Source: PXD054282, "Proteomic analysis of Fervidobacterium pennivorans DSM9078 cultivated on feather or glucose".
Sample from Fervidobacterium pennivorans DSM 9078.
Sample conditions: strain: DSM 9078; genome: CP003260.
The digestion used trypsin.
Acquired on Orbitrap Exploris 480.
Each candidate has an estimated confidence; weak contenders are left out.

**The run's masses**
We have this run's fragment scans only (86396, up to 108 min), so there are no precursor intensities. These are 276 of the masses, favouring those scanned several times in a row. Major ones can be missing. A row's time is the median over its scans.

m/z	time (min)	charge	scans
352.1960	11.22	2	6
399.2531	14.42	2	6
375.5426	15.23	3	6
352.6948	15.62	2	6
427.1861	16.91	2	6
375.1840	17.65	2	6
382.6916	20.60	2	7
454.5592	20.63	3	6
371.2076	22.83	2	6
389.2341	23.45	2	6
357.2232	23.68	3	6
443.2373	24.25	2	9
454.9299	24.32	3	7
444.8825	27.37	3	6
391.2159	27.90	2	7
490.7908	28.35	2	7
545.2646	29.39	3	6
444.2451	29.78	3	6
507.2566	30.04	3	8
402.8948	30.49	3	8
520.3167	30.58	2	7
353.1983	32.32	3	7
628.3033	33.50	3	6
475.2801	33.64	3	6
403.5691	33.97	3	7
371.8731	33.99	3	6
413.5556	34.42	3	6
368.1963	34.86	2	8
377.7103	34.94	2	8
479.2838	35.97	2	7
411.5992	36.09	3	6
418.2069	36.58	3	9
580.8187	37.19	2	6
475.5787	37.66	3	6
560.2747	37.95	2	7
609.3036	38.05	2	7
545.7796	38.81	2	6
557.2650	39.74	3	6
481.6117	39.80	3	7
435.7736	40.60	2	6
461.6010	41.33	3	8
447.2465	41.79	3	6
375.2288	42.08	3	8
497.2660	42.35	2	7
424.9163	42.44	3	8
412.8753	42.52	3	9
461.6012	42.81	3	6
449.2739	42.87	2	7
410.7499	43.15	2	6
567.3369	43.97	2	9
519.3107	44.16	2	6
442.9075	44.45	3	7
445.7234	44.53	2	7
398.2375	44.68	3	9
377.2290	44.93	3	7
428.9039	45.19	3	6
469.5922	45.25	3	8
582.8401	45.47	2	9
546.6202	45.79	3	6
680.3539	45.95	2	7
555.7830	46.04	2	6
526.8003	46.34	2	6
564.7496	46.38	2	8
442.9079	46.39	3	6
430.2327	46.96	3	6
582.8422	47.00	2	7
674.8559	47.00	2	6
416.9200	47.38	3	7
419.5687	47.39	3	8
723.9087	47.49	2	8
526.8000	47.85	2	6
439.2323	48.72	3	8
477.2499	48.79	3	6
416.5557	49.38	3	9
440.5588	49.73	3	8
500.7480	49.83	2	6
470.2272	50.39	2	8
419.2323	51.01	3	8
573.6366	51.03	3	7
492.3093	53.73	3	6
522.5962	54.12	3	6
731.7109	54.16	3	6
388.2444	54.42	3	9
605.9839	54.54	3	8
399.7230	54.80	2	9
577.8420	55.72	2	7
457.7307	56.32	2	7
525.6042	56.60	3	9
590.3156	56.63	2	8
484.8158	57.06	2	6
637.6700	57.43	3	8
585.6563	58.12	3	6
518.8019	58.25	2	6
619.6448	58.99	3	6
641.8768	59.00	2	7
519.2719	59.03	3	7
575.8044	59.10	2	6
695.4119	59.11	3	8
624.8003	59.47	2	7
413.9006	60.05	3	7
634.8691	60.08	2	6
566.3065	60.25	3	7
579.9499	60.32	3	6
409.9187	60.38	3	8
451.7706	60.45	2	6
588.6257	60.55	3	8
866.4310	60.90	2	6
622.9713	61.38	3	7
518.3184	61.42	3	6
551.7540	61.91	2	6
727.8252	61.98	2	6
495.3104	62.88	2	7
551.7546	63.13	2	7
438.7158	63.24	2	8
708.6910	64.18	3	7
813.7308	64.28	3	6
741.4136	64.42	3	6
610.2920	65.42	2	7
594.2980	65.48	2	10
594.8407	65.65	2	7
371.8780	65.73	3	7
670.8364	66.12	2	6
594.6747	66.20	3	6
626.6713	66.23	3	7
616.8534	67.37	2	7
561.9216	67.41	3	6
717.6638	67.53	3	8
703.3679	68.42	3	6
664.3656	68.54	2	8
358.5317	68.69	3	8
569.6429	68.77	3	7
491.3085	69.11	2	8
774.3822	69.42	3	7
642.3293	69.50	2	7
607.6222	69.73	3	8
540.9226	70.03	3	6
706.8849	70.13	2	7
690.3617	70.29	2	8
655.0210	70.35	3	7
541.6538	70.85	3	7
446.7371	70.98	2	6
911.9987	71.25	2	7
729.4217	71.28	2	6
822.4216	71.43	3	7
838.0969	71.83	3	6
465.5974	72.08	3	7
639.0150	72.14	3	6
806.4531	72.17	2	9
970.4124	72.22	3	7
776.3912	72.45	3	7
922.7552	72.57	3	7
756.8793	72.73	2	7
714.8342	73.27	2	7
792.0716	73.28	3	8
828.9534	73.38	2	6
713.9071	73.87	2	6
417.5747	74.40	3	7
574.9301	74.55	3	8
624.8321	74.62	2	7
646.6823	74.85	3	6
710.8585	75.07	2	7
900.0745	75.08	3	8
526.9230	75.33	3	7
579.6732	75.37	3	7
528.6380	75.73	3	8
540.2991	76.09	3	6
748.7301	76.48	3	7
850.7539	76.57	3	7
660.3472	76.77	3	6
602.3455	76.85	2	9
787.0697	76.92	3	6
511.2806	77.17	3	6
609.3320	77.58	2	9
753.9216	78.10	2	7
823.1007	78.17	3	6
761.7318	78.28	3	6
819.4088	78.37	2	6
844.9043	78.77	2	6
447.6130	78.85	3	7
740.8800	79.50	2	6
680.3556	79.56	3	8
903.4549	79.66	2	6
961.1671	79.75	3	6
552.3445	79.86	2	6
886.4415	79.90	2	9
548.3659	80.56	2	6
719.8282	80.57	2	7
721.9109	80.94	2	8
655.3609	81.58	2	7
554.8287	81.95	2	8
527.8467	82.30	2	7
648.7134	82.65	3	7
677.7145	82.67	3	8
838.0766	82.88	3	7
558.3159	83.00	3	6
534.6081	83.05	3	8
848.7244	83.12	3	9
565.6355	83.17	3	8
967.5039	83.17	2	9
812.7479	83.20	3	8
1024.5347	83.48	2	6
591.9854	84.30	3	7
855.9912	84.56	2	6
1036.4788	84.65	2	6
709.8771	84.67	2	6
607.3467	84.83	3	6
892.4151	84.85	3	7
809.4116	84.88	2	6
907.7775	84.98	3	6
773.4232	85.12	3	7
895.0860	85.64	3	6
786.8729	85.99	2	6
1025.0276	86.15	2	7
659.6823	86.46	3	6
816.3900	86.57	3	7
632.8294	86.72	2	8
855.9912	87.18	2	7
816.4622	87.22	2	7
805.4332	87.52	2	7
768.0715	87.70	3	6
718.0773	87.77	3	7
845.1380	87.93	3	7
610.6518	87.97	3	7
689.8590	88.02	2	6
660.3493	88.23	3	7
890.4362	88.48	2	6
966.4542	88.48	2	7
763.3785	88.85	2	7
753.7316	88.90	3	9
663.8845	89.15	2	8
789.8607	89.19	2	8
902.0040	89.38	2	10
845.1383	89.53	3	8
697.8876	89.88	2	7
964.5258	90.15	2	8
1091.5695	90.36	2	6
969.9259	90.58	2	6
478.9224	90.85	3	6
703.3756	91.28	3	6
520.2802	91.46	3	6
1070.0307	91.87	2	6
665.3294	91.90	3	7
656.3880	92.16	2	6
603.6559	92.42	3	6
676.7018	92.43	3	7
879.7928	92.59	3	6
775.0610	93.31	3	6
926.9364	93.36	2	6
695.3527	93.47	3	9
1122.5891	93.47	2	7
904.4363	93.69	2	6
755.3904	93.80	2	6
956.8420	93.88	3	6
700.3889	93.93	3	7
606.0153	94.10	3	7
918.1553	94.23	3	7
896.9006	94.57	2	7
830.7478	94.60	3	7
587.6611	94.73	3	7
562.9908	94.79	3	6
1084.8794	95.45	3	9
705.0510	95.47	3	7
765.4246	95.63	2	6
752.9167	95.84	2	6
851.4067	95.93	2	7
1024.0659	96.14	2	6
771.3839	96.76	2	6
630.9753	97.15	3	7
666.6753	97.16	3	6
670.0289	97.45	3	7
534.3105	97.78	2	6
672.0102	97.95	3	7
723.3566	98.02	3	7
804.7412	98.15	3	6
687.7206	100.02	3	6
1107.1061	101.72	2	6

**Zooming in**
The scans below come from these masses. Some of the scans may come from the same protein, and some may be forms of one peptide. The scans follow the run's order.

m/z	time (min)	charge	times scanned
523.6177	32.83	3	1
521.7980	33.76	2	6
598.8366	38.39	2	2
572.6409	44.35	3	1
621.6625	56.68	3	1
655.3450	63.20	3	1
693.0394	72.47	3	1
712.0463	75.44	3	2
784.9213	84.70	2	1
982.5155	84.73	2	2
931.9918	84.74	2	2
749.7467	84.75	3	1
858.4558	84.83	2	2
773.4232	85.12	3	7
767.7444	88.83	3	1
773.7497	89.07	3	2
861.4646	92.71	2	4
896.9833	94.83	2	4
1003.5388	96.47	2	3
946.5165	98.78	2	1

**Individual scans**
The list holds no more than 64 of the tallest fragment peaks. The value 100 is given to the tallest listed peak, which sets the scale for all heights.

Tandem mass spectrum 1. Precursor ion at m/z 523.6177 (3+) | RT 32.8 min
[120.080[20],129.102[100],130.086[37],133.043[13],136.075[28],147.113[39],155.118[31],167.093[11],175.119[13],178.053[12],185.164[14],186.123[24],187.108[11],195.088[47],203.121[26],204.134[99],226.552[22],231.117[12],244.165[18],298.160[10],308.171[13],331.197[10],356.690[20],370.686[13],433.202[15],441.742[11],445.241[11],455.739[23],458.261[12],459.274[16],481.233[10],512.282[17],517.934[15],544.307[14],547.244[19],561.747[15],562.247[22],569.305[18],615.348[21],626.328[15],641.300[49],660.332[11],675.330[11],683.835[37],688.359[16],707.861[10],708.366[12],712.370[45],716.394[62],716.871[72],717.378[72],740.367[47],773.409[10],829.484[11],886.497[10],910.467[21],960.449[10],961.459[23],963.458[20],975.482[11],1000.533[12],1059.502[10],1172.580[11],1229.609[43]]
What each peak is: 147.113 [y1 +K]; 244.165 [y2 +P]; 331.197 [y3 +S]; 445.241 [y4 +N]; 544.307 [y5 +V]; 615.348 [y6 +A]; 716.394 [y7 +T]; 829.484 [y8 +L]; 641.300 [b6]; 740.367 [b7 +V]; 370.686 [b7 2+]; 129.102 [y1-H2O]; 130.086 [y1-NH3]; 712.370 [a7]
Sequence: SERPGNVLTAVNSPK, probability 0.99
From: Serine-pyruvate aminotransferase/archaeal aspartate aminotransferase (Ferpe_0342, H9UAE0)

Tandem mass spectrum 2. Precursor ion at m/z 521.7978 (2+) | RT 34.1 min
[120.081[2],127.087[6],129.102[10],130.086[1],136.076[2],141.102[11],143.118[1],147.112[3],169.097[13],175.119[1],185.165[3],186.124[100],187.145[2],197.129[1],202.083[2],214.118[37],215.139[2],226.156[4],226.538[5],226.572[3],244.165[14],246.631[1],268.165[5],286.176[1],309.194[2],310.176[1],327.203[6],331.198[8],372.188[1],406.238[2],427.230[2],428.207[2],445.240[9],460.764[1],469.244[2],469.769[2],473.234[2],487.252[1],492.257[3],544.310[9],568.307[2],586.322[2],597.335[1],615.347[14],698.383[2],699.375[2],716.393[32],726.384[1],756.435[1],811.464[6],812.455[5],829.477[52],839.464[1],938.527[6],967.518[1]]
Against scan 1, this peptide measures about 526.25 Da lighter. Shared peaks include scan 1's y1, y2, y3, y4, y5, y6, y7 and y8. Moved by the same mass: scan 1's b7 to 214.118 (b2 here).
What each peak is: 147.112 [y1 +K]; 244.165 [y2 +P]; 331.198 [y3 +S]; 445.240 [y4 +N]; 544.310 [y5 +V]; 615.347 [y6 +A]; 716.393 [y7 +T]; 829.477 [y8 +L]; 214.118 [b2 +NV]; 327.203 [b3 +L]; 129.102 [y1-H2O]; 130.086 [y1-NH3]; 226.156 [y2-H2O]; 427.230 [y4-H2O]; 597.335 [y6-H2O]; 698.383 [y7-H2O]; 811.464 [y8-H2O]; 812.455 [y8-NH3]; 406.238 [y8-H2O 2+]; 309.194 [b3-H2O]; 310.176 [b3-NH3]; 186.124 [a2]; 187.145 [int(LT-CO)]; 197.129 [int(LT-H2O)]; 202.083 [int(NS)]; 215.139 [int(LT)]; 268.165 [int(LTA-H2O)]; 286.176 [int(LTA)]; 372.188 [int(AVNS)]
Sequence: NVLTAVNSPK, probability 0.99
From: Serine-pyruvate aminotransferase/archaeal aspartate aminotransferase (Ferpe_0342, H9UAE0)

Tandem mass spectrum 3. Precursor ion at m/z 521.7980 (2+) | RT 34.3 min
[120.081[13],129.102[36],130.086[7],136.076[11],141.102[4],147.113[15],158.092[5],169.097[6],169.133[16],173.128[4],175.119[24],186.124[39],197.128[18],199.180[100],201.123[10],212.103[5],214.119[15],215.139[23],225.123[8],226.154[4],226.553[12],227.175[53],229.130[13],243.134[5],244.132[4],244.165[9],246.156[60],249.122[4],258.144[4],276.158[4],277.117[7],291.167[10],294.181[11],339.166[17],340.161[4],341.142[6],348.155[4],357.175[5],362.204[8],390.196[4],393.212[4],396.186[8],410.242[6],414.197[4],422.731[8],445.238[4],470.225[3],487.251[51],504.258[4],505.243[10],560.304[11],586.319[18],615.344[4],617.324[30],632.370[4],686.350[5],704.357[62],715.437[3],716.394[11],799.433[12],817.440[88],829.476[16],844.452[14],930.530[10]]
The same precursor as scan 2 and at about the same time. The peaks in common include that scan's b2, y1, y2, y4, y6, y7 and y8.
What each peak is: 147.113 [y1 +K]; 244.165 [y2 +P]; 445.238 [y4 +NS]; 615.344 [y6 +AV]; 716.394 [y7 +T]; 829.476 [y8 +L]; 214.119 [b2 +NV]; 799.433 [b8]; 129.102 [y1-H2O]; 130.086 [y1-NH3]; 226.154 [y2-H2O]; 410.242 [b4-H2O]; 186.124 [a2]
Sequence: NVLTAVNSPK, probability 0.85; or anything else, probability 0.15
From: Serine-pyruvate aminotransferase/archaeal aspartate aminotransferase (Ferpe_0342, H9UAE0)

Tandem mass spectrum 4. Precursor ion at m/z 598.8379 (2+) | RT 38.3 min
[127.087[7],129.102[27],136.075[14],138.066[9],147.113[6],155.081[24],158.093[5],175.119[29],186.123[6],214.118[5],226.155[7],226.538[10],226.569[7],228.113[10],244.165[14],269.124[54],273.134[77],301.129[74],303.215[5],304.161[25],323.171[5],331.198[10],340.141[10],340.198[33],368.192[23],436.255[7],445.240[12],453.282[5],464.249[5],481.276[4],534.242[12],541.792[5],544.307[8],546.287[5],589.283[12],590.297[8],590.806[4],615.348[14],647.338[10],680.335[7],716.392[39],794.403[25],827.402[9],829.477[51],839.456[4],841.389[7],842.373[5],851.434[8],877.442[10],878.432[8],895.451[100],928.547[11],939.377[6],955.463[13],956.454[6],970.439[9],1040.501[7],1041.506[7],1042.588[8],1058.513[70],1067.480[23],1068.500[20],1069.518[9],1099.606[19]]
Against scan 3, the neutral mass is about 154.08 Da heavier. Recurring here: that scan's y1, y2, y4, y6, y7 and y8. Shifted by that mass: that scan's b2 to 368.192 (b4 here).
What each peak is: 147.113 [y1 +K]; 244.165 [y2 +P]; 331.198 [y3 +S]; 445.240 [y4 +N]; 544.307 [y5 +V]; 615.348 [y6 +A]; 716.392 [y7 +T]; 829.477 [y8 +L]; 928.547 [y9 +V]; 1042.588 [y10 +N]; 1099.606 [y11 +G]; 155.081 [b2 +PG]; 269.124 [b3 +N]; 368.192 [b4 +V]; 481.276 [b5 +L]; 129.102 [y1-H2O]; 226.155 [y2-H2O]; 541.792 [y11-NH3 2+]; 464.249 [b5-NH3]; 127.087 [a2]; 340.198 [a4]; 453.282 [a5]
Sequence: PGNVLTAVNSPK, probability 0.99
From: Serine-pyruvate aminotransferase/archaeal aspartate aminotransferase (Ferpe_0342, H9UAE0)

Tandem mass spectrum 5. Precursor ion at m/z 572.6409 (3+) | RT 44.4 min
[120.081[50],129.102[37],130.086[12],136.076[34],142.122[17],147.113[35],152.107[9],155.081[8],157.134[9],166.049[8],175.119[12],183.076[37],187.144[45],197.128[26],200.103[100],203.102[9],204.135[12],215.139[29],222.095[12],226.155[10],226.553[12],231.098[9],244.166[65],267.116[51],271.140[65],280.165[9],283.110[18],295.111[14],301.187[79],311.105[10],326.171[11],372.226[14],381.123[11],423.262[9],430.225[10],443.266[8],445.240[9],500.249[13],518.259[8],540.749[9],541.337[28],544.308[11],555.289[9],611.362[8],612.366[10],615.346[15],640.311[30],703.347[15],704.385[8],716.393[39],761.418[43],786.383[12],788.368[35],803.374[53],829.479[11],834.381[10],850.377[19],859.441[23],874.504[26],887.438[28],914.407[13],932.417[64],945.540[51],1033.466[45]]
Relative to scan 1, the neutral mass is about 147.07 Da heavier. The peaks in common include scan 1's y1, y2, y4, y5, y6, y7 and y8. Shifted by that mass: scan 1's b6 to 788.368 (b7 here), b7 to 887.438 (b8 here).
What each peak is: 147.113 [y1 +K]; 244.166 [y2 +P]; 445.240 [y4 +NS]; 544.308 [y5 +V]; 615.346 [y6 +A]; 716.393 [y7 +T]; 829.479 [y8 +L]; 788.368 [b7]; 887.438 [b8 +V]; 129.102 [y1-H2O]; 130.086 [y1-NH3]; 226.155 [y2-H2O]; 859.441 [a8]; 271.140 [int(GNV)]; 120.081 [immonium F]
Sequence: FSERPGNVLTAVNSPK, probability 0.99
From: Serine-pyruvate aminotransferase/archaeal aspartate aminotransferase (Ferpe_0342, H9UAE0)

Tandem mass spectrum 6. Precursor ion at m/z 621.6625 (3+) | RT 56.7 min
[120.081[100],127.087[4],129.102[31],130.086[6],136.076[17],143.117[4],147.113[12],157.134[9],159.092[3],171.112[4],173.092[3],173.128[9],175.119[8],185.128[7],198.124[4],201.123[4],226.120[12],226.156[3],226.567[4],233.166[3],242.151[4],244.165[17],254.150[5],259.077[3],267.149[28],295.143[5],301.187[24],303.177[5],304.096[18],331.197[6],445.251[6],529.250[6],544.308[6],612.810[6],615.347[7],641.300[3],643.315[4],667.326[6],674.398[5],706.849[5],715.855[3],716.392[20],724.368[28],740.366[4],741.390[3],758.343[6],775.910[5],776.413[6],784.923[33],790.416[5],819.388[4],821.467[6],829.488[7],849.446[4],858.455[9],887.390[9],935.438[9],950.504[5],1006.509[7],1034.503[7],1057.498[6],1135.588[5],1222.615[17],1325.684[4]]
Relative to scan 5, this peptide measures about 147.06 Da heavier. Shared peaks include that scan's y1, y2, y5, y6 and y7. Moved by the same mass: that scan's b7 to 935.438 (b8 here), b8 to 1034.503 (b9 here).
What each peak is: 147.113 [y1 +K]; 244.165 [y2 +P]; 331.197 [y3 +S]; 544.308 [y5 +VN]; 615.347 [y6 +A]; 716.392 [y7 +T]; 784.923 [y15 2+]; 858.455 [y16 2+ +F]; 295.143 [b2 +FF]; 935.438 [b8]; 1034.503 [b9 +V]; 129.102 [y1-H2O]; 130.086 [y1-NH3]; 226.156 [y2-H2O]; 775.910 [y15-H2O 2+]; 776.413 [y15-NH3 2+]; 849.446 [y16-H2O 2+]; 267.149 [a2]; 1006.509 [a9]; 143.117 [int(AV-CO)]; 171.112 [int(AV)]; 173.092 [int(TA)]; 120.081 [immonium F]
Sequence: FFSERPGNVLTAVNSPK, probability 0.99
From: Serine-pyruvate aminotransferase/archaeal aspartate aminotransferase (Ferpe_0342, H9UAE0)

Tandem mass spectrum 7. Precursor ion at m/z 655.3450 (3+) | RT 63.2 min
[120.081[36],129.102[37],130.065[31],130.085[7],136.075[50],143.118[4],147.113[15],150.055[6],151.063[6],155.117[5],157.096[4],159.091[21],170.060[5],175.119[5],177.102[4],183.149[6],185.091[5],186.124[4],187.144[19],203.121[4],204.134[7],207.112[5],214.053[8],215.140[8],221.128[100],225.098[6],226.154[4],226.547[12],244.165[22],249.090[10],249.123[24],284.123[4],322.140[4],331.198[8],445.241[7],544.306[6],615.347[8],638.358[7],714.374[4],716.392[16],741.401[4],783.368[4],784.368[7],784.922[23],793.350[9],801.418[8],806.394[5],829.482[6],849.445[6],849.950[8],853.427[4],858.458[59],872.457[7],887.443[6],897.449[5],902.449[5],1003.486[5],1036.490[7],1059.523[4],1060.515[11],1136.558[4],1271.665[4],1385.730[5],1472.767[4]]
Against scan 6, this peptide measures about 101.05 Da heavier. Recurring here: that scan's y1, y2, y3, y5, y6, y7, y15 2+ and y16 2+. Shifted by that mass: scan 6's b8 to 1036.490 (b9 here).
What each peak is: 147.113 [y1 +K]; 244.165 [y2 +P]; 331.198 [y3 +S]; 445.241 [y4 +N]; 544.306 [y5 +V]; 615.347 [y6 +A]; 716.392 [y7 +T]; 829.482 [y8 +L]; 741.401 [y14 2+]; 784.922 [y15 2+ +S]; 858.458 [y16 2+ +F]; 249.123 [b2 +TF]; 1036.490 [b9]; 129.102 [y1-H2O]; 130.085 [y1-NH3]; 226.154 [y2-H2O]; 157.096 [y3-H2O 2+]; 849.445 [y16-H2O 2+]; 849.950 [y16-NH3 2+]; 221.128 [a2]; 185.091 [int(SP)]; 187.144 [int(LT-CO)]; 215.140 [int(LT)]; 120.081 [immonium F]
Sequence: TFFSERPGNVLTAVNSPK, probability 0.99
From: Serine-pyruvate aminotransferase/archaeal aspartate aminotransferase (Ferpe_0342, H9UAE0)

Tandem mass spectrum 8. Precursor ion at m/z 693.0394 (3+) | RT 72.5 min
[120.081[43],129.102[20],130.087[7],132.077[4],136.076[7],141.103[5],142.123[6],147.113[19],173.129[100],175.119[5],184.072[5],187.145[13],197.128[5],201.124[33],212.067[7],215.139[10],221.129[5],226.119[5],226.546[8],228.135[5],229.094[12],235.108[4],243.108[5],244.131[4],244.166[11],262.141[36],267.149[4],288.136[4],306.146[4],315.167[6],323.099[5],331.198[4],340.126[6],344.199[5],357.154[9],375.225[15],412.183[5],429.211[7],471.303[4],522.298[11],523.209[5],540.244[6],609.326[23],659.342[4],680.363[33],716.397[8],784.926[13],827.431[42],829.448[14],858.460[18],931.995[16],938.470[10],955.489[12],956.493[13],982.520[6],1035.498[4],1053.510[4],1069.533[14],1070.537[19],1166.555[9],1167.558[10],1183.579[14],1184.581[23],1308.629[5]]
Against scan 7, the neutral mass is about 113.08 Da heavier. Recurring here: scan 7's y1, y2, y3, y7, y15 2+ and y16 2+.
What each peak is: 147.113 [y1 +K]; 244.166 [y2 +P]; 331.198 [y3 +S]; 716.397 [y7]; 784.926 [y15 2+]; 858.460 [y16 2+ +F]; 931.995 [y17 2+ +F]; 982.520 [y18 2+ +T]; 215.139 [b2 +LT]; 129.102 [y1-H2O]; 130.087 [y1-NH3]; 197.128 [b2-H2O]; 344.199 [b3-H2O]; 187.145 [a2]; 120.081 [immonium F]
Sequence: LTFFSERPGNVLTAVNSPK, probability 0.90
From: Serine-pyruvate aminotransferase/archaeal aspartate aminotransferase (Ferpe_0342, H9UAE0)

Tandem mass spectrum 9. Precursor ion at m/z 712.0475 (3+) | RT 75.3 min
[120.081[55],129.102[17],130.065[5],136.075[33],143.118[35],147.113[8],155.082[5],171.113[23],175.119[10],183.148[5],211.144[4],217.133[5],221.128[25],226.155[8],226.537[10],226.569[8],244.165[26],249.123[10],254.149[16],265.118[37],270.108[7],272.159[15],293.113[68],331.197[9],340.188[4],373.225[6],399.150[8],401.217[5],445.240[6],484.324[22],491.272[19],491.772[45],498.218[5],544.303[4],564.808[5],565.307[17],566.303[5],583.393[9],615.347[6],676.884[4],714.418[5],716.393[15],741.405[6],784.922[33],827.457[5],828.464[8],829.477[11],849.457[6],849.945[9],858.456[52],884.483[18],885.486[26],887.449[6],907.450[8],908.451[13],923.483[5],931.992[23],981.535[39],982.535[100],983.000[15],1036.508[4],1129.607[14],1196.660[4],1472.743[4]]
Relative to scan 8, this peptide measures about 57.02 Da heavier. Recurring here: that scan's y1, y2, y3, y7, y15 2+, y16 2+ and y17 2+. Shifted by that mass: scan 8's b2 to 272.159 (b3 here).
What each peak is: 147.113 [y1 +K]; 244.165 [y2 +P]; 331.197 [y3 +S]; 445.240 [y4 +N]; 544.303 [y5 +V]; 615.347 [y6 +A]; 716.393 [y7 +T]; 829.477 [y8 +L]; 1196.660 [y12]; 676.884 [y13 2+ +R]; 741.405 [y14 2+ +E]; 784.922 [y15 2+ +S]; 858.456 [y16 2+ +F]; 931.992 [y17 2+ +F]; 171.113 [b2 +GL]; 272.159 [b3 +T]; 129.102 [y1-H2O]; 226.155 [y2-H2O]; 849.457 [y16-H2O 2+]; 849.945 [y16-NH3 2+]; 923.483 [y17-NH3 2+]; 254.149 [b3-H2O]; 401.217 [b4-H2O]; 143.118 [a2]; 155.082 [int(PG)]; 221.128 [int(TF-CO)]; 249.123 [int(TF)]; 120.081 [immonium F]
Sequence: GLTFFSERPGNVLTAVNSPK, probability 0.99
From: Serine-pyruvate aminotransferase/archaeal aspartate aminotransferase (Ferpe_0342, H9UAE0)

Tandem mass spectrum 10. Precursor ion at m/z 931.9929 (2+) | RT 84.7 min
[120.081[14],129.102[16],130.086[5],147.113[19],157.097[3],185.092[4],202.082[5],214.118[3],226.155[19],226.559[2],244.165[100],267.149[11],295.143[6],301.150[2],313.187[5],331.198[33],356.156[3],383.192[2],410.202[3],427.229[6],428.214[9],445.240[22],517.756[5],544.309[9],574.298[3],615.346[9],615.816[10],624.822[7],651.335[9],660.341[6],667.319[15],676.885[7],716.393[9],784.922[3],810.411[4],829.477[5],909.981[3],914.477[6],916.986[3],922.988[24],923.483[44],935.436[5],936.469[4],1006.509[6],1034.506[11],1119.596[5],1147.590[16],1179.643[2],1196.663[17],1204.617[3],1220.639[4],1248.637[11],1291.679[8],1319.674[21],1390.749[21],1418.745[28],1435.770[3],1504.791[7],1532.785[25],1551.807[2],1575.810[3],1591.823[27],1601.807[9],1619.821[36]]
Same neutral mass as scan 6, in a different charge state, but 28 min later. Recurring here: scan 6's b9, y1, y2, y3, y5, y6, y7 and y15 2+.
What each peak is: 147.113 [y1 +K]; 244.165 [y2 +P]; 331.198 [y3 +S]; 445.240 [y4 +N]; 544.309 [y5 +V]; 615.346 [y6 +A]; 716.393 [y7 +T]; 829.477 [y8 +L]; 1196.663 [y12]; 676.885 [y13 2+ +R]; 784.922 [y15 2+ +SE]; 295.143 [b2 +FF]; 667.319 [b5 +SER]; 935.436 [b8 +PGN]; 1034.506 [b9 +V]; 517.756 [b9 2+]; 1147.590 [b10 +L]; 574.298 [b10 2+]; 1248.637 [b11 +T]; 624.822 [b11 2+]; 1319.674 [b12 +A]; 660.341 [b12 2+]; 1418.745 [b13 +V]; 1532.785 [b14 +N]; 1619.821 [b15 +S]; 810.411 [b15 2+]; 129.102 [y1-H2O]; 130.086 [y1-NH3]; 226.155 [y2-H2O]; 313.187 [y3-H2O]; 427.229 [y4-H2O]; 428.214 [y4-NH3]; 1179.643 [y12-NH3]; 1551.807 [y15-NH3]; 615.816 [b11-H2O 2+]; 651.335 [b12-H2O 2+]; 1601.807 [b15-H2O]; 267.149 [a2]; 1006.509 [a9]; 1119.596 [a10]; 1220.639 [a11]; 1291.679 [a12]; 1390.749 [a13]; 1504.791 [a14]; 1591.823 [a15]; 922.988 [prec-H2O 2+]; 923.483 [prec-NH3 2+]; 157.097 [int(SP-CO)]; 185.092 [int(SP)]; 202.082 [int(NS)]; 214.118 [int(NV)]; 301.150 [int(VNS)]; 120.081 [immonium F]
Sequence: FFSERPGNVLTAVNSPK, probability 0.99
From: Serine-pyruvate aminotransferase/archaeal aspartate aminotransferase (Ferpe_0342, H9UAE0)

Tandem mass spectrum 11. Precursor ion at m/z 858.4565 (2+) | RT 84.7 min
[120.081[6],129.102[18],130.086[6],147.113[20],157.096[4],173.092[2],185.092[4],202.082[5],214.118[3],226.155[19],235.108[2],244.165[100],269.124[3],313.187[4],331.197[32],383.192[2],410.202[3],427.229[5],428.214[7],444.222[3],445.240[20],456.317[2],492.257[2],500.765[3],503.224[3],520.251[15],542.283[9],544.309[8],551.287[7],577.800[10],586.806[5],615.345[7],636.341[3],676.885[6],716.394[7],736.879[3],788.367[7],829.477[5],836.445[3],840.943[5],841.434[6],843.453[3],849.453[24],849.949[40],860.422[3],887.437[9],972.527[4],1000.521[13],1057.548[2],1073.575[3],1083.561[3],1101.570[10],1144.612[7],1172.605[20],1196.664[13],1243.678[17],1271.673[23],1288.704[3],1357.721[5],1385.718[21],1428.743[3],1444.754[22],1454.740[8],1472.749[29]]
The same neutral mass as scan 5, at another charge, but 40 min later. The peaks in common include scan 5's b8, y1, y2, y4, y5, y6, y7 and y8.
What each peak is: 147.113 [y1 +K]; 244.165 [y2 +P]; 331.197 [y3 +S]; 445.240 [y4 +N]; 544.309 [y5 +V]; 615.345 [y6 +A]; 716.394 [y7 +T]; 829.477 [y8 +L]; 1196.664 [y12]; 676.885 [y13 2+ +R]; 235.108 [b2 +FS]; 520.251 [b4 +ER]; 788.367 [b7 +PGN]; 887.437 [b8 +V]; 444.222 [b8 2+]; 1000.521 [b9 +L]; 500.765 [b9 2+]; 1101.570 [b10 +T]; 551.287 [b10 2+]; 1172.605 [b11 +A]; 586.806 [b11 2+]; 1271.673 [b12 +V]; 636.341 [b12 2+]; 1385.718 [b13 +N]; 1472.749 [b14 +S]; 736.879 [b14 2+]; 129.102 [y1-H2O]; 130.086 [y1-NH3]; 226.155 [y2-H2O]; 313.187 [y3-H2O]; 427.229 [y4-H2O]; 428.214 [y4-NH3]; 503.224 [b4-NH3]; 1083.561 [b10-H2O]; 542.283 [b10-H2O 2+]; 577.800 [b11-H2O 2+]; 1454.740 [b14-H2O]; 492.257 [a4]; 972.527 [a9]; 1073.575 [a10]; 1144.612 [a11]; 1243.678 [a12]; 1357.721 [a13]; 1444.754 [a14]; 849.453 [prec-H2O 2+]; 849.949 [prec-NH3 2+]; 157.096 [int(SP-CO)]; 173.092 [int(TA)]; 185.092 [int(SP)]; 202.082 [int(NS)]; 214.118 [int(NV)]; 269.124 [int(PGN)]; 120.081 [immonium F]
Sequence: FSERPGNVLTAVNSPK, probability 0.99
From: Serine-pyruvate aminotransferase/archaeal aspartate aminotransferase (Ferpe_0342, H9UAE0)

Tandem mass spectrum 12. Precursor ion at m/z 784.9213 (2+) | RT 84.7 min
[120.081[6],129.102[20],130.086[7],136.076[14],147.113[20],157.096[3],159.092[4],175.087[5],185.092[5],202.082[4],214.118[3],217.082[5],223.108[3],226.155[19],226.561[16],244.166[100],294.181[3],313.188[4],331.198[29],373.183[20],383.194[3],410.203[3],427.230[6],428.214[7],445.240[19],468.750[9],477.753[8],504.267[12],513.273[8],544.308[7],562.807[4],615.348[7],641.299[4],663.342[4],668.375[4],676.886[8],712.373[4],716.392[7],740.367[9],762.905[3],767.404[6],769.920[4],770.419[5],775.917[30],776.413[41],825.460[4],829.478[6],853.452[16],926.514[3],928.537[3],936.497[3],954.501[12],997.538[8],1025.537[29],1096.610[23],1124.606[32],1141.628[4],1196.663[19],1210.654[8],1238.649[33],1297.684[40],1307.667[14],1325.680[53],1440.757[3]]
The same neutral mass as scan 1, at another charge, but 52 min later. The peaks in common include that scan's y1, y2, y3, y4, y5, y6, y7 and y8.
What each peak is: 147.113 [y1 +K]; 244.166 [y2 +P]; 331.198 [y3 +S]; 445.240 [y4 +N]; 544.308 [y5 +V]; 615.348 [y6 +A]; 716.392 [y7 +T]; 829.478 [y8 +L]; 1196.663 [y12]; 676.886 [y13 2+ +R]; 217.082 [b2 +SE]; 373.183 [b3 +R]; 641.299 [b6 +PGN]; 740.367 [b7 +V]; 853.452 [b8 +L]; 427.230 [b8 2+]; 954.501 [b9 +T]; 477.753 [b9 2+]; 1025.537 [b10 +A]; 513.273 [b10 2+]; 1124.606 [b11 +V]; 562.807 [b11 2+]; 1238.649 [b12 +N]; 1325.680 [b13 +S]; 663.342 [b13 2+]; 129.102 [y1-H2O]; 130.086 [y1-NH3]; 226.155 [y2-H2O]; 313.188 [y3-H2O]; 428.214 [y4-NH3]; 668.375 [y13-NH3 2+]; 936.497 [b9-H2O]; 468.750 [b9-H2O 2+]; 504.267 [b10-H2O 2+]; 1307.667 [b13-H2O]; 712.373 [a7]; 825.460 [a8]; 997.538 [a10]; 1096.610 [a11]; 1210.654 [a12]; 1297.684 [a13]; 775.917 [prec-H2O 2+]; 776.413 [prec-NH3 2+]; 157.096 [int(SP-CO)]; 185.092 [int(SP)]; 202.082 [int(NS)]; 214.118 [int(NV)]
Sequence: SERPGNVLTAVNSPK, probability 0.99
From: Serine-pyruvate aminotransferase/archaeal aspartate aminotransferase (Ferpe_0342, H9UAE0)

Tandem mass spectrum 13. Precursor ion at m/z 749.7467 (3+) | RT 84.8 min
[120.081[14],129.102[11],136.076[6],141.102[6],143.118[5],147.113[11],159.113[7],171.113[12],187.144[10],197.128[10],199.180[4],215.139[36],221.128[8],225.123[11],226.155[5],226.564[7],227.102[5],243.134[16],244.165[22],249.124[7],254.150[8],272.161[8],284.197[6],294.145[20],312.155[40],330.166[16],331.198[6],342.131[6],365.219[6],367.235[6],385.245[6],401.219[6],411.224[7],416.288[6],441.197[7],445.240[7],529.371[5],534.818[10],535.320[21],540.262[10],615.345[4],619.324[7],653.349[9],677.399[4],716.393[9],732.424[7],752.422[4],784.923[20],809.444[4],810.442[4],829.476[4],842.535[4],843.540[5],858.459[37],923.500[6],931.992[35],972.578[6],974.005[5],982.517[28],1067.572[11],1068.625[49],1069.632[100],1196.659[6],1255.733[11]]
Relative to scan 9, the neutral mass is about 113.10 Da heavier. Recurring here: scan 9's y4, y6, y7, y8, y12, y15 2+, y16 2+ and y17 2+.
What each peak is: 147.113 [y1 +K]; 244.165 [y2 +P]; 331.198 [y3 +S]; 445.240 [y4 +N]; 615.345 [y6 +AV]; 716.393 [y7 +T]; 829.476 [y8 +L]; 1196.659 [y12]; 784.923 [y15 2+ +SER]; 858.459 [y16 2+ +F]; 931.992 [y17 2+ +F]; 982.517 [y18 2+ +T]; 1067.572 [y20 2+ +GL]; 171.113 [b2 +LG]; 284.197 [b3 +L]; 385.245 [b4 +T]; 129.102 [y1-H2O]; 226.155 [y2-H2O]; 974.005 [y18-NH3 2+]; 367.235 [b4-H2O]; 143.118 [a2]; 254.150 [int(GLT-H2O)]; 272.161 [int(GLT)]; 120.081 [immonium F]
Sequence: LGLTFFSERPGNVLTAVNSPK, probability 0.90
From: Serine-pyruvate aminotransferase/archaeal aspartate aminotransferase (Ferpe_0342, H9UAE0)

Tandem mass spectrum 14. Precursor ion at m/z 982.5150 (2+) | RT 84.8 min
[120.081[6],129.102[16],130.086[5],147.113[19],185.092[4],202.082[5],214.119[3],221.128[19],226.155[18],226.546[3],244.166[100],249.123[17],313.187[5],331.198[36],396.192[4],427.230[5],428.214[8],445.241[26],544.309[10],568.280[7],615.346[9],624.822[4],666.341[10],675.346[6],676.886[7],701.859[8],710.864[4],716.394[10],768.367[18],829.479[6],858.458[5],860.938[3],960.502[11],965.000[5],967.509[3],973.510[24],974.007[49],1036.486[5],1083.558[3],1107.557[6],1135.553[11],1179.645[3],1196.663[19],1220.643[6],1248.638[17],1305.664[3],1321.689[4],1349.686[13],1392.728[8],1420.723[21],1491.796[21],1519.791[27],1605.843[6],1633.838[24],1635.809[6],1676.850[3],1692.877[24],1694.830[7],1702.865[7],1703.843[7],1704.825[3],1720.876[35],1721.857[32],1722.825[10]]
Same neutral mass as scan 7, at another charge, but 22 min later. Recurring here: scan 7's y2, y3, y4, y5, y6, y7, y8 and y16 2+.
What each peak is: 147.113 [y1 +K]; 244.166 [y2 +P]; 331.198 [y3 +S]; 445.241 [y4 +N]; 544.309 [y5 +V]; 615.346 [y6 +A]; 716.394 [y7 +T]; 829.479 [y8 +L]; 1196.663 [y12]; 676.886 [y13 2+ +R]; 858.458 [y16 2+ +FSE]; 249.123 [b2 +TF]; 396.192 [b3 +F]; 768.367 [b6 +SER]; 1036.486 [b9 +PGN]; 1135.553 [b10 +V]; 568.280 [b10 2+]; 1248.638 [b11 +L]; 624.822 [b11 2+]; 1349.686 [b12 +T]; 675.346 [b12 2+]; 1420.723 [b13 +A]; 710.864 [b13 2+]; 1519.791 [b14 +V]; 1633.838 [b15 +N]; 1720.876 [b16 +S]; 860.938 [b16 2+]; 129.102 [y1-H2O]; 130.086 [y1-NH3]; 226.155 [y2-H2O]; 313.187 [y3-H2O]; 427.230 [y4-H2O]; 428.214 [y4-NH3]; 1179.645 [y12-NH3]; 666.341 [b12-H2O 2+]; 701.859 [b13-H2O 2+]; 1702.865 [b16-H2O]; 1703.843 [b16-NH3]; 221.128 [a2]; 1107.557 [a10]; 1220.643 [a11]; 1321.689 [a12]; 1392.728 [a13]; 1491.796 [a14]; 1605.843 [a15]; 1692.877 [a16]; 973.510 [prec-H2O 2+]; 974.007 [prec-NH3 2+]; 185.092 [int(SP)]; 202.082 [int(NS)]; 214.119 [int(NV)]; 120.081 [immonium F]
Sequence: TFFSERPGNVLTAVNSPK, probability 0.99
From: Serine-pyruvate aminotransferase/archaeal aspartate aminotransferase (Ferpe_0342, H9UAE0)

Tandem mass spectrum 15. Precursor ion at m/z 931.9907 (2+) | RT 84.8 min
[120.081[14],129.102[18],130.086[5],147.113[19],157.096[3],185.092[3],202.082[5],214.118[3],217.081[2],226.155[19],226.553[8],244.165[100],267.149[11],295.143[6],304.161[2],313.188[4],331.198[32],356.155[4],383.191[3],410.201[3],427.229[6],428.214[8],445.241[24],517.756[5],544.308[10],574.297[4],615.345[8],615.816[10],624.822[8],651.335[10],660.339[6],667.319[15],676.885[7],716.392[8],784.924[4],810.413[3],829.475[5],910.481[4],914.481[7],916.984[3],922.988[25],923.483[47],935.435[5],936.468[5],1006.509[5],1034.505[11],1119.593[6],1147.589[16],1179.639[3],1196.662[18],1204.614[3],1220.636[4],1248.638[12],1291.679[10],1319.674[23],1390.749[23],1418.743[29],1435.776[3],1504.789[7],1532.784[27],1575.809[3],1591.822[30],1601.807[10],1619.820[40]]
The same neutral mass as scan 6, at another charge, but 28 min later. The peaks in common include that scan's b9, y1, y2, y3, y5, y6, y7 and y15 2+.
What each peak is: 147.113 [y1 +K]; 244.165 [y2 +P]; 331.198 [y3 +S]; 445.241 [y4 +N]; 544.308 [y5 +V]; 615.345 [y6 +A]; 716.392 [y7 +T]; 829.475 [y8 +L]; 1196.662 [y12]; 676.885 [y13 2+ +R]; 784.924 [y15 2+ +SE]; 295.143 [b2 +FF]; 667.319 [b5 +SER]; 935.435 [b8 +PGN]; 1034.505 [b9 +V]; 517.756 [b9 2+]; 1147.589 [b10 +L]; 574.297 [b10 2+]; 1248.638 [b11 +T]; 624.822 [b11 2+]; 1319.674 [b12 +A]; 660.339 [b12 2+]; 1418.743 [b13 +V]; 1532.784 [b14 +N]; 1619.820 [b15 +S]; 810.413 [b15 2+]; 129.102 [y1-H2O]; 130.086 [y1-NH3]; 226.155 [y2-H2O]; 313.188 [y3-H2O]; 427.229 [y4-H2O]; 428.214 [y4-NH3]; 1179.639 [y12-NH3]; 615.816 [b11-H2O 2+]; 651.335 [b12-H2O 2+]; 1601.807 [b15-H2O]; 267.149 [a2]; 1006.509 [a9]; 1119.593 [a10]; 1220.636 [a11]; 1291.679 [a12]; 1390.749 [a13]; 1504.789 [a14]; 1591.822 [a15]; 922.988 [prec-H2O 2+]; 923.483 [prec-NH3 2+]; 157.096 [int(SP-CO)]; 185.092 [int(SP)]; 202.082 [int(NS)]; 214.118 [int(NV)]; 217.081 [int(SE)]; 120.081 [immonium F]
Sequence: FFSERPGNVLTAVNSPK, probability 0.99
From: Serine-pyruvate aminotransferase/archaeal aspartate aminotransferase (Ferpe_0342, H9UAE0)

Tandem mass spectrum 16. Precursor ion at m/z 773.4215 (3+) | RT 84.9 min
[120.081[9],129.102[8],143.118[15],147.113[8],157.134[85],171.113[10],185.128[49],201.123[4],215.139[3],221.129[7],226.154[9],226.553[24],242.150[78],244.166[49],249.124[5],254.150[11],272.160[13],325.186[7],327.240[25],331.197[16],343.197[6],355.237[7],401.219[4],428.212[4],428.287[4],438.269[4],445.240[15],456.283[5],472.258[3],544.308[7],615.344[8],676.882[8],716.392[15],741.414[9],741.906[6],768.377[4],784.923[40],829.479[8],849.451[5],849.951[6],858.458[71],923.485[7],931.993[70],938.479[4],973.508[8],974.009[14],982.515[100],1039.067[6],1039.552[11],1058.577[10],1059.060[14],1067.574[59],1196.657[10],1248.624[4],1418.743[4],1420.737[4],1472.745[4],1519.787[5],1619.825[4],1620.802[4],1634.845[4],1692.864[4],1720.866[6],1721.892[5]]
Relative to scan 13, this peptide measures about 71.02 Da heavier. The peaks in common include scan 13's y7, y8, y12, y15 2+, y16 2+, y17 2+, y18 2+ and y20 2+.
What each peak is: 147.113 [y1 +K]; 244.166 [y2 +P]; 331.197 [y3 +S]; 445.240 [y4 +N]; 544.308 [y5 +V]; 615.344 [y6 +A]; 716.392 [y7 +T]; 829.479 [y8 +L]; 1196.657 [y12]; 676.882 [y13 2+ +R]; 741.414 [y14 2+ +E]; 784.923 [y15 2+ +S]; 858.458 [y16 2+ +F]; 931.993 [y17 2+ +F]; 982.515 [y18 2+ +T]; 1039.067 [y19 2+ +L]; 1067.574 [y20 2+ +G]; 185.128 [b2 +AL]; 242.150 [b3 +G]; 355.237 [b4 +L]; 456.283 [b5 +T]; 129.102 [y1-H2O]; 226.154 [y2-H2O]; 428.212 [y4-NH3]; 849.451 [y16-H2O 2+]; 849.951 [y16-NH3 2+]; 923.485 [y17-NH3 2+]; 973.508 [y18-H2O 2+]; 974.009 [y18-NH3 2+]; 1059.060 [y20-NH3 2+]; 438.269 [b5-H2O]; 1472.745 [b14-NH3]; 157.134 [a2]; 327.240 [a4]; 428.287 [a5]; 143.118 [int(LG-CO)]; 171.113 [int(LG)]; 215.139 [int(LT)]; 221.129 [int(TF-CO)]; 249.124 [int(TF)]; 254.150 [int(GLT-H2O)]; 272.160 [int(GLT)]; 120.081 [immonium F]
Sequence: ALGLTFFSERPGNVLTAVNSPK, probability 0.99
From: Serine-pyruvate aminotransferase/archaeal aspartate aminotransferase (Ferpe_0342, H9UAE0)

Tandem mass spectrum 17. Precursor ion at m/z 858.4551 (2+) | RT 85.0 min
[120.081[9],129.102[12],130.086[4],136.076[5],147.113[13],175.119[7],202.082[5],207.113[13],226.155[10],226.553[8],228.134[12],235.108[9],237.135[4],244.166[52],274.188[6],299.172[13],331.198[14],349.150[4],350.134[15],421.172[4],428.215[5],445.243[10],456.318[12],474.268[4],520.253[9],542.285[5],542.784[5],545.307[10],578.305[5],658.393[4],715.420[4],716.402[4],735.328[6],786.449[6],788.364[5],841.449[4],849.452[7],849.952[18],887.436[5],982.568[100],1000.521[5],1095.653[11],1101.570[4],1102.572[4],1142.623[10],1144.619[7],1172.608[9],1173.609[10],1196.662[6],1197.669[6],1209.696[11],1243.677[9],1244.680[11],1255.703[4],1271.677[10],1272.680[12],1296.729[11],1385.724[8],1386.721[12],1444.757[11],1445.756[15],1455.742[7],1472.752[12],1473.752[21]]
The same precursor as scan 11 and at about the same time. Recurring here: that scan's b12, b13, b14, y1, y2, y3, y4 and y12.
What each peak is: 147.113 [y1 +K]; 244.166 [y2 +P]; 331.198 [y3 +S]; 445.243 [y4 +N]; 1196.662 [y12]; 235.108 [b2 +FS]; 520.253 [b4 +ER]; 788.364 [b7 +PGN]; 887.436 [b8 +V]; 1000.521 [b9 +L]; 1101.570 [b10 +T]; 1172.608 [b11 +A]; 1271.677 [b12 +V]; 1385.724 [b13 +N]; 1472.752 [b14 +S]; 129.102 [y1-H2O]; 130.086 [y1-NH3]; 226.155 [y2-H2O]; 428.215 [y4-NH3]; 542.285 [b10-H2O 2+]; 207.113 [a2]; 1144.619 [a11]; 1243.677 [a12]; 1444.757 [a14]; 849.452 [prec-H2O 2+]; 849.952 [prec-NH3 2+]; 120.081 [immonium F]; 542.784 [b10-H2O 2+ isotope]; 1102.572 [b10 isotope]; 1173.609 [b11 isotope]; 1197.669 [y12 isotope]; 1244.680 [a12 isotope]; 1272.680 [b12 isotope]; 1386.721 [b13 isotope]; 1445.756 [a14 isotope]; 1473.752 [b14 isotope]
Sequence: FSERPGNVLTAVNSPK, probability 0.99
From: Serine-pyruvate aminotransferase/archaeal aspartate aminotransferase (Ferpe_0342, H9UAE0)

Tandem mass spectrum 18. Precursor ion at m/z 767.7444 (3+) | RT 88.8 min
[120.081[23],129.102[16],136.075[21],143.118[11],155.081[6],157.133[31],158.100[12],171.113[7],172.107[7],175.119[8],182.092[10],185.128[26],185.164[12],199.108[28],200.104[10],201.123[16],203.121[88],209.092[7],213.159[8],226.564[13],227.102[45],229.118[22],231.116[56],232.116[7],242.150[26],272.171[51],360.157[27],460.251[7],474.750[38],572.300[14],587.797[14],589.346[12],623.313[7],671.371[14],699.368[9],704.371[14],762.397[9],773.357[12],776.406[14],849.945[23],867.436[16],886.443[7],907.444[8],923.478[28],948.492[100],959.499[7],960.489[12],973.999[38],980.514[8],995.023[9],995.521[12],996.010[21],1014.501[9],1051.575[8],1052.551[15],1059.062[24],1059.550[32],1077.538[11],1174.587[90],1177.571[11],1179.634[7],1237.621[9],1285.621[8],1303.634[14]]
What each peak is: 699.368 [y7]; 1179.634 [y12]; 776.406 [y15 2+ +SER]; 849.945 [y16 2+ +F]; 923.478 [y17 2+ +F]; 973.999 [y18 2+ +T]; 1059.062 [y20 2+ +GL]; 185.128 [b2 +AL]; 242.150 [b3 +G]; 129.102 [y1-H2O]; 157.133 [a2]; 120.081 [immonium F]
Sequence: ALGLTFFSERPGNVLTAVN[Ammonia-loss]SPK, probability 0.35; or anything else, probability 0.65
From: Serine-pyruvate aminotransferase/archaeal aspartate aminotransferase (Ferpe_0342, H9UAE0), if the peptide is right

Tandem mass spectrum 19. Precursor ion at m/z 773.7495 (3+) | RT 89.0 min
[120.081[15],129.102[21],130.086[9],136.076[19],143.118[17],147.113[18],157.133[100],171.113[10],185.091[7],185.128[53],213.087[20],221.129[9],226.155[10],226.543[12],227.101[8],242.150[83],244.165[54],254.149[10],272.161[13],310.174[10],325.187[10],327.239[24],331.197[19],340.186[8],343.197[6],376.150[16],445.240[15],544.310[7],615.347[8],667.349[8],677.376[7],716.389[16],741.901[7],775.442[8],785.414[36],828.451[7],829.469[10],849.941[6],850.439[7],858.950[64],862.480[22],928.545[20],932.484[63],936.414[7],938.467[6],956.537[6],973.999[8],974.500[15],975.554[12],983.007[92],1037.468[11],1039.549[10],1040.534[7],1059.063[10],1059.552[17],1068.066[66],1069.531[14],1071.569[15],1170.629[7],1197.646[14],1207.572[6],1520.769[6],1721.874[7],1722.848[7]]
Relative to scan 16, this peptide measures about 0.98 Da heavier. Shared peaks include scan 16's y1, y2, y3, y4, y5, y6, y7 and y8. Moved by the same mass, divided by the ion's charge: scan 16's y12 to 1197.646, y13 2+ to 677.376, y14 2+ to 741.901, y15 2+ to 785.414, y16 2+ to 858.950.
What each peak is: 147.113 [y1 +K]; 244.165 [y2 +P]; 331.197 [y3 +S]; 445.240 [y4 +N]; 544.310 [y5 +V]; 615.347 [y6 +A]; 716.389 [y7 +T]; 829.469 [y8 +L]; 928.545 [y9 +V]; 1197.646 [y12 +PGN[Deamidated]]; 677.376 [y13 2+ +R]; 741.901 [y14 2+ +E]; 785.414 [y15 2+ +S]; 858.950 [y16 2+ +F]; 932.484 [y17 2+ +F]; 983.007 [y18 2+ +T]; 1039.549 [y19 2+ +L]; 1068.066 [y20 2+ +G]; 185.128 [b2 +AL]; 242.150 [b3 +G]; 129.102 [y1-H2O]; 130.086 [y1-NH3]; 226.155 [y2-H2O]; 849.941 [y16-H2O 2+]; 850.439 [y16-NH3 2+]; 973.999 [y18-H2O 2+]; 974.500 [y18-NH3 2+]; 1059.063 [y20-H2O 2+]; 1059.552 [y20-NH3 2+]; 157.133 [a2]; 143.118 [int(LG-CO)]; 171.113 [int(LG)]; 185.091 [int(SP)]; 254.149 [int(GLT-H2O)]; 272.161 [int(GLT)]; 120.081 [immonium F]
Sequence: ALGLTFFSERPGN[Deamidated]VLTAVNSPK, probability 0.95
From: Serine-pyruvate aminotransferase/archaeal aspartate aminotransferase (Ferpe_0342, H9UAE0)

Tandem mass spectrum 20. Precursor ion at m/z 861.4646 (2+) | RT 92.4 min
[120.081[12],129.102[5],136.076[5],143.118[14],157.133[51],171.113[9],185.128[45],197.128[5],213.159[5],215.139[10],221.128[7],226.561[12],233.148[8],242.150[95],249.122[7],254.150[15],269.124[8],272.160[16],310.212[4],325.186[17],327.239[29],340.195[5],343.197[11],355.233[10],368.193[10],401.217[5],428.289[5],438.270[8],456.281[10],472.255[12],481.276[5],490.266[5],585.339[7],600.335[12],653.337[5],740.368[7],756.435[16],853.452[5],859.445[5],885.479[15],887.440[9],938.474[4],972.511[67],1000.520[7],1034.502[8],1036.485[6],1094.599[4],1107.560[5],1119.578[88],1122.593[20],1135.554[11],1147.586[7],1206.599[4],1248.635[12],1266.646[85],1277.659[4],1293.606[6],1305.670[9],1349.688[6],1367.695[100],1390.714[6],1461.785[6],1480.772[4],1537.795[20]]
Against scan 16, this peptide measures about 596.33 Da lighter. Shared peaks include scan 16's b2, b3, b4 and b5. Moved by the same mass: that scan's y8 to 233.148 (y2 here), y12 to 600.335 (y6 here).
What each peak is: 233.148 [y2 +LT]; 600.335 [y6]; 756.435 [y7 +R]; 885.479 [y8 +E]; 972.511 [y9 +S]; 1119.578 [y10 +F]; 1266.646 [y11 +F]; 1367.695 [y12 +T]; 1480.772 [y13 +L]; 1537.795 [y14 +G]; 185.128 [b2 +AL]; 242.150 [b3 +G]; 355.233 [b4 +L]; 456.281 [b5 +T]; 1122.593 [b10]; 1390.714 [b13 +PGN]; 215.139 [y2-H2O]; 1248.635 [y11-H2O]; 1349.688 [y12-H2O]; 438.270 [b5-H2O]; 585.339 [b6-H2O]; 157.133 [a2]; 327.239 [a4]; 428.289 [a5]; 1094.599 [a10]; 143.118 [int(LG-CO)]; 171.113 [int(LG)]; 213.159 [int(VL)]; 221.128 [int(TF-CO)]; 249.122 [int(TF)]; 254.150 [int(GLT-H2O)]; 269.124 [int(PGN)]; 272.160 [int(GLT)]; 368.193 [int(PGNV)]; 481.276 [int(PGNVL)]; 120.081 [immonium F]
Sequence: ALGLTFFSERPGNVLT, probability 0.99
From: Serine-pyruvate aminotransferase/archaeal aspartate aminotransferase (Ferpe_0342, H9UAE0)

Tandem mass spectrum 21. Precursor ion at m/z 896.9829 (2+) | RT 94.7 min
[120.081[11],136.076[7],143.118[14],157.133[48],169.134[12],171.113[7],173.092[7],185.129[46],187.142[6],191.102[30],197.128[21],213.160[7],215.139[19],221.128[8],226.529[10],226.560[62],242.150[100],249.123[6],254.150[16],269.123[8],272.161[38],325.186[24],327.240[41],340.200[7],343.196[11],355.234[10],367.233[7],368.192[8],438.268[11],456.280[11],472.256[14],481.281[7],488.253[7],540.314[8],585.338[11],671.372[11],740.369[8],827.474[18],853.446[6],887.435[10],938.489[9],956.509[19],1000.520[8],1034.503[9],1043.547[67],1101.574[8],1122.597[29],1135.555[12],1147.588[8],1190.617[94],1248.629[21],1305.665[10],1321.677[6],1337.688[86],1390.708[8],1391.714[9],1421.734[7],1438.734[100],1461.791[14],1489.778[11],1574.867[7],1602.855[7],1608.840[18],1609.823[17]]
Relative to scan 20, the neutral mass is about 71.04 Da heavier. Recurring here: scan 20's b2, b3, b4, b5, b10 and b13. Moved by the same mass: scan 20's y6 to 671.372 (y7 here), y7 to 827.474 (y8 here), y8 to 956.509 (y9 here), y9 to 1043.547 (y10 here), y10 to 1190.617 (y11 here).
What each peak is: 191.102 [y2 +TA]; 671.372 [y7]; 827.474 [y8 +R]; 956.509 [y9 +E]; 1043.547 [y10 +S]; 1190.617 [y11 +F]; 1337.688 [y12 +F]; 1438.734 [y13 +T]; 1608.840 [y15 +GL]; 185.129 [b2 +AL]; 242.150 [b3 +G]; 355.234 [b4 +L]; 456.280 [b5 +T]; 1122.597 [b10]; 1390.708 [b13 +PGN]; 1489.778 [b14 +V]; 1602.855 [b15 +L]; 173.092 [y2-H2O]; 438.268 [b5-H2O]; 585.338 [b6-H2O]; 157.133 [a2]; 327.240 [a4]; 1461.791 [a14]; 1574.867 [a15]; 143.118 [int(LG-CO)]; 171.113 [int(LG)]; 187.142 [int(LT-CO)]; 197.128 [int(LT-H2O)]; 213.160 [int(VL)]; 215.139 [int(LT)]; 221.128 [int(TF-CO)]; 249.123 [int(TF)]; 254.150 [int(GLT-H2O)]; 269.123 [int(PGN)]; 272.161 [int(GLT)]; 368.192 [int(PGNV)]; 120.081 [immonium F]; 1391.714 [b13 isotope]
Sequence: ALGLTFFSERPGNVLTA, probability 0.99
From: Serine-pyruvate aminotransferase/archaeal aspartate aminotransferase (Ferpe_0342, H9UAE0)

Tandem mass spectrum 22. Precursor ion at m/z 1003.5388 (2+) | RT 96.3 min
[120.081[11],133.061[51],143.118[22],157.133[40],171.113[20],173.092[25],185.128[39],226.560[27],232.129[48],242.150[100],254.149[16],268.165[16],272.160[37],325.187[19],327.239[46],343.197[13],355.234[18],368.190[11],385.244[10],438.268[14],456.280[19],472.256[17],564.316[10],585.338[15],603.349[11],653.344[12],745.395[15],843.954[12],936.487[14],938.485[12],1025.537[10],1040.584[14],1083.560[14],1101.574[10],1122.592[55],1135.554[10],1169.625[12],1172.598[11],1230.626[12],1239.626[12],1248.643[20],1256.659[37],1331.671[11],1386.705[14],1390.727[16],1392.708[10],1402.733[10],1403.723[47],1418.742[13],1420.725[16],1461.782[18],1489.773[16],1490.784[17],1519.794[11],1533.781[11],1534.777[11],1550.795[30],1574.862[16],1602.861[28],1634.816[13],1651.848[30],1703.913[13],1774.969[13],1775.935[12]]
Relative to scan 21, the neutral mass is about 213.11 Da heavier. The peaks in common include scan 21's b2, b3, b4, b5, b10, b14 and b15. Moved by the same mass: scan 21's y8 to 1040.584 (y10 here), y9 to 1169.625 (y11 here), y10 to 1256.659 (y12 here), y11 to 1403.723 (y13 here), y12 to 1550.795 (y14 here).
What each peak is: 133.061 [y1 +N]; 232.129 [y2 +V]; 1040.584 [y10]; 1169.625 [y11 +E]; 1256.659 [y12 +S]; 1403.723 [y13 +F]; 1550.795 [y14 +F]; 1651.848 [y15 +T]; 185.128 [b2 +AL]; 242.150 [b3 +G]; 355.234 [b4 +L]; 456.280 [b5 +T]; 603.349 [b6 +F]; 1122.592 [b10]; 1489.773 [b14]; 745.395 [b14 2+]; 1602.861 [b15 +L]; 1703.913 [b16 +T]; 1239.626 [y12-NH3]; 1386.705 [y13-NH3]; 1533.781 [y14-NH3]; 1634.816 [y15-NH3]; 438.268 [b5-H2O]; 585.338 [b6-H2O]; 157.133 [a2]; 327.239 [a4]; 1461.782 [a14]; 1574.862 [a15]; 143.118 [int(LG-CO)]; 171.113 [int(LG)]; 173.092 [int(TA)]; 254.149 [int(GLT-H2O)]; 272.160 [int(GLT)]; 368.190 [int(PGNV)]; 385.244 [int(LGLT)]; 120.081 [immonium F]; 1490.784 [b14 isotope]; 1534.777 [y14-NH3 isotope]
Sequence: ALGLTFFSERPGNVLTAVN, probability 0.99
From: Serine-pyruvate aminotransferase/archaeal aspartate aminotransferase (Ferpe_0342, H9UAE0)

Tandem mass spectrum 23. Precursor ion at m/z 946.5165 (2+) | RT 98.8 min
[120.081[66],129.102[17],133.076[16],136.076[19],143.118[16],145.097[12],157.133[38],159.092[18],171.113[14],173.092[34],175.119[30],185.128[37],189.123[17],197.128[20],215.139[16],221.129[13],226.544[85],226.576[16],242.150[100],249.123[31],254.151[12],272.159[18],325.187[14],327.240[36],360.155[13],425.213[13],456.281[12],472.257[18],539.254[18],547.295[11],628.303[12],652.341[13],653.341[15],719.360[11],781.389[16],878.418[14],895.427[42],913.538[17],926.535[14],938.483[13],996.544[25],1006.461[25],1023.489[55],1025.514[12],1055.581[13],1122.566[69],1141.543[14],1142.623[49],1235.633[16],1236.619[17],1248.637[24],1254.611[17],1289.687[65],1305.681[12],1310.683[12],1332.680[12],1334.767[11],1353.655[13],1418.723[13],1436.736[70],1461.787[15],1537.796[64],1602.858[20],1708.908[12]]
Against scan 21, the neutral mass is about 99.07 Da heavier. Shared peaks include scan 21's b2, b3, b5 and b15. Shifted by that mass: scan 21's y8 to 926.535 (y9 here), y9 to 1055.581 (y10 here), y10 to 1142.623 (y11 here), y11 to 1289.687 (y12 here), y12 to 1436.736 (y13 here).
What each peak is: 189.123 [y2 +AV]; 926.535 [y9]; 1055.581 [y10 +E]; 1142.623 [y11 +S]; 1289.687 [y12 +F]; 1436.736 [y13 +F]; 1537.796 [y14 +T]; 185.128 [b2 +AL]; 242.150 [b3 +G]; 456.281 [b5 +LT]; 1602.858 [b15]; 171.113 [y2-H2O]; 272.159 [y3-H2O]; 157.133 [a2]; 120.081 [immonium F]
Sequence: ALGLTFFSERPGNVLTAV, probability 0.99
From: Serine-pyruvate aminotransferase/archaeal aspartate aminotransferase (Ferpe_0342, H9UAE0)

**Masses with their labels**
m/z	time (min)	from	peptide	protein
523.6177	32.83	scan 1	SERPGNVLTAVNSPK	Serine-pyruvate aminotransferase/archaeal aspartate aminotransferase (H9UAE0)
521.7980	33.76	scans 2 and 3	NVLTAVNSPK	Serine-pyruvate aminotransferase/archaeal aspartate aminotransferase (H9UAE0)
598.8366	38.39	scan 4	PGNVLTAVNSPK	Serine-pyruvate aminotransferase/archaeal aspartate aminotransferase (H9UAE0)
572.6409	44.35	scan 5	FSERPGNVLTAVNSPK	Serine-pyruvate aminotransferase/archaeal aspartate aminotransferase (H9UAE0)
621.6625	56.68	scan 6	FFSERPGNVLTAVNSPK	Serine-pyruvate aminotransferase/archaeal aspartate aminotransferase (H9UAE0)
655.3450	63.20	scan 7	TFFSERPGNVLTAVNSPK	Serine-pyruvate aminotransferase/archaeal aspartate aminotransferase (H9UAE0)
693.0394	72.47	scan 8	LTFFSERPGNVLTAVNSPK	Serine-pyruvate aminotransferase/archaeal aspartate aminotransferase (H9UAE0)
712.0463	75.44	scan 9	GLTFFSERPGNVLTAVNSPK	Serine-pyruvate aminotransferase/archaeal aspartate aminotransferase (H9UAE0)
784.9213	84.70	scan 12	SERPGNVLTAVNSPK	Serine-pyruvate aminotransferase/archaeal aspartate aminotransferase (H9UAE0)
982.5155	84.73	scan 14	TFFSERPGNVLTAVNSPK	Serine-pyruvate aminotransferase/archaeal aspartate aminotransferase (H9UAE0)
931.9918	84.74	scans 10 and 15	FFSERPGNVLTAVNSPK	Serine-pyruvate aminotransferase/archaeal aspartate aminotransferase (H9UAE0)
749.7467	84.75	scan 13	LGLTFFSERPGNVLTAVNSPK	Serine-pyruvate aminotransferase/archaeal aspartate aminotransferase (H9UAE0)
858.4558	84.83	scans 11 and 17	FSERPGNVLTAVNSPK	Serine-pyruvate aminotransferase/archaeal aspartate aminotransferase (H9UAE0)
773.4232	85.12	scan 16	ALGLTFFSERPGNVLTAVNSPK	Serine-pyruvate aminotransferase/archaeal aspartate aminotransferase (H9UAE0)
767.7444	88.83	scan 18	ALGLTFFSERPGNVLTAVN[Ammonia-loss]SPK (only a guess)	Serine-pyruvate aminotransferase/archaeal aspartate aminotransferase (H9UAE0), if the peptide is right
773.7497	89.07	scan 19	ALGLTFFSERPGN[Deamidated]VLTAVNSPK	Serine-pyruvate aminotransferase/archaeal aspartate aminotransferase (H9UAE0)
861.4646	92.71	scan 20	ALGLTFFSERPGNVLT	Serine-pyruvate aminotransferase/archaeal aspartate aminotransferase (H9UAE0)
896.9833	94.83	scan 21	ALGLTFFSERPGNVLTA	Serine-pyruvate aminotransferase/archaeal aspartate aminotransferase (H9UAE0)
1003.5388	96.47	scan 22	ALGLTFFSERPGNVLTAVN	Serine-pyruvate aminotransferase/archaeal aspartate aminotransferase (H9UAE0)
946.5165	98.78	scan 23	ALGLTFFSERPGNVLTAV	Serine-pyruvate aminotransferase/archaeal aspartate aminotransferase (H9UAE0)

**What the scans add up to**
- Scans 1, 2, 3, 4, 5, 6, 7, 8, 9, 10, 11, 12, 13, 14, 15, 16, 17, 19, 20, 21, 22 and 23: 14 peptides of Serine-pyruvate aminotransferase/archaeal aspartate aminotransferase (Ferpe_0342, H9UAE0). These scans cover residues 278-299 of its 380 residues. Scan 18 may belong here too.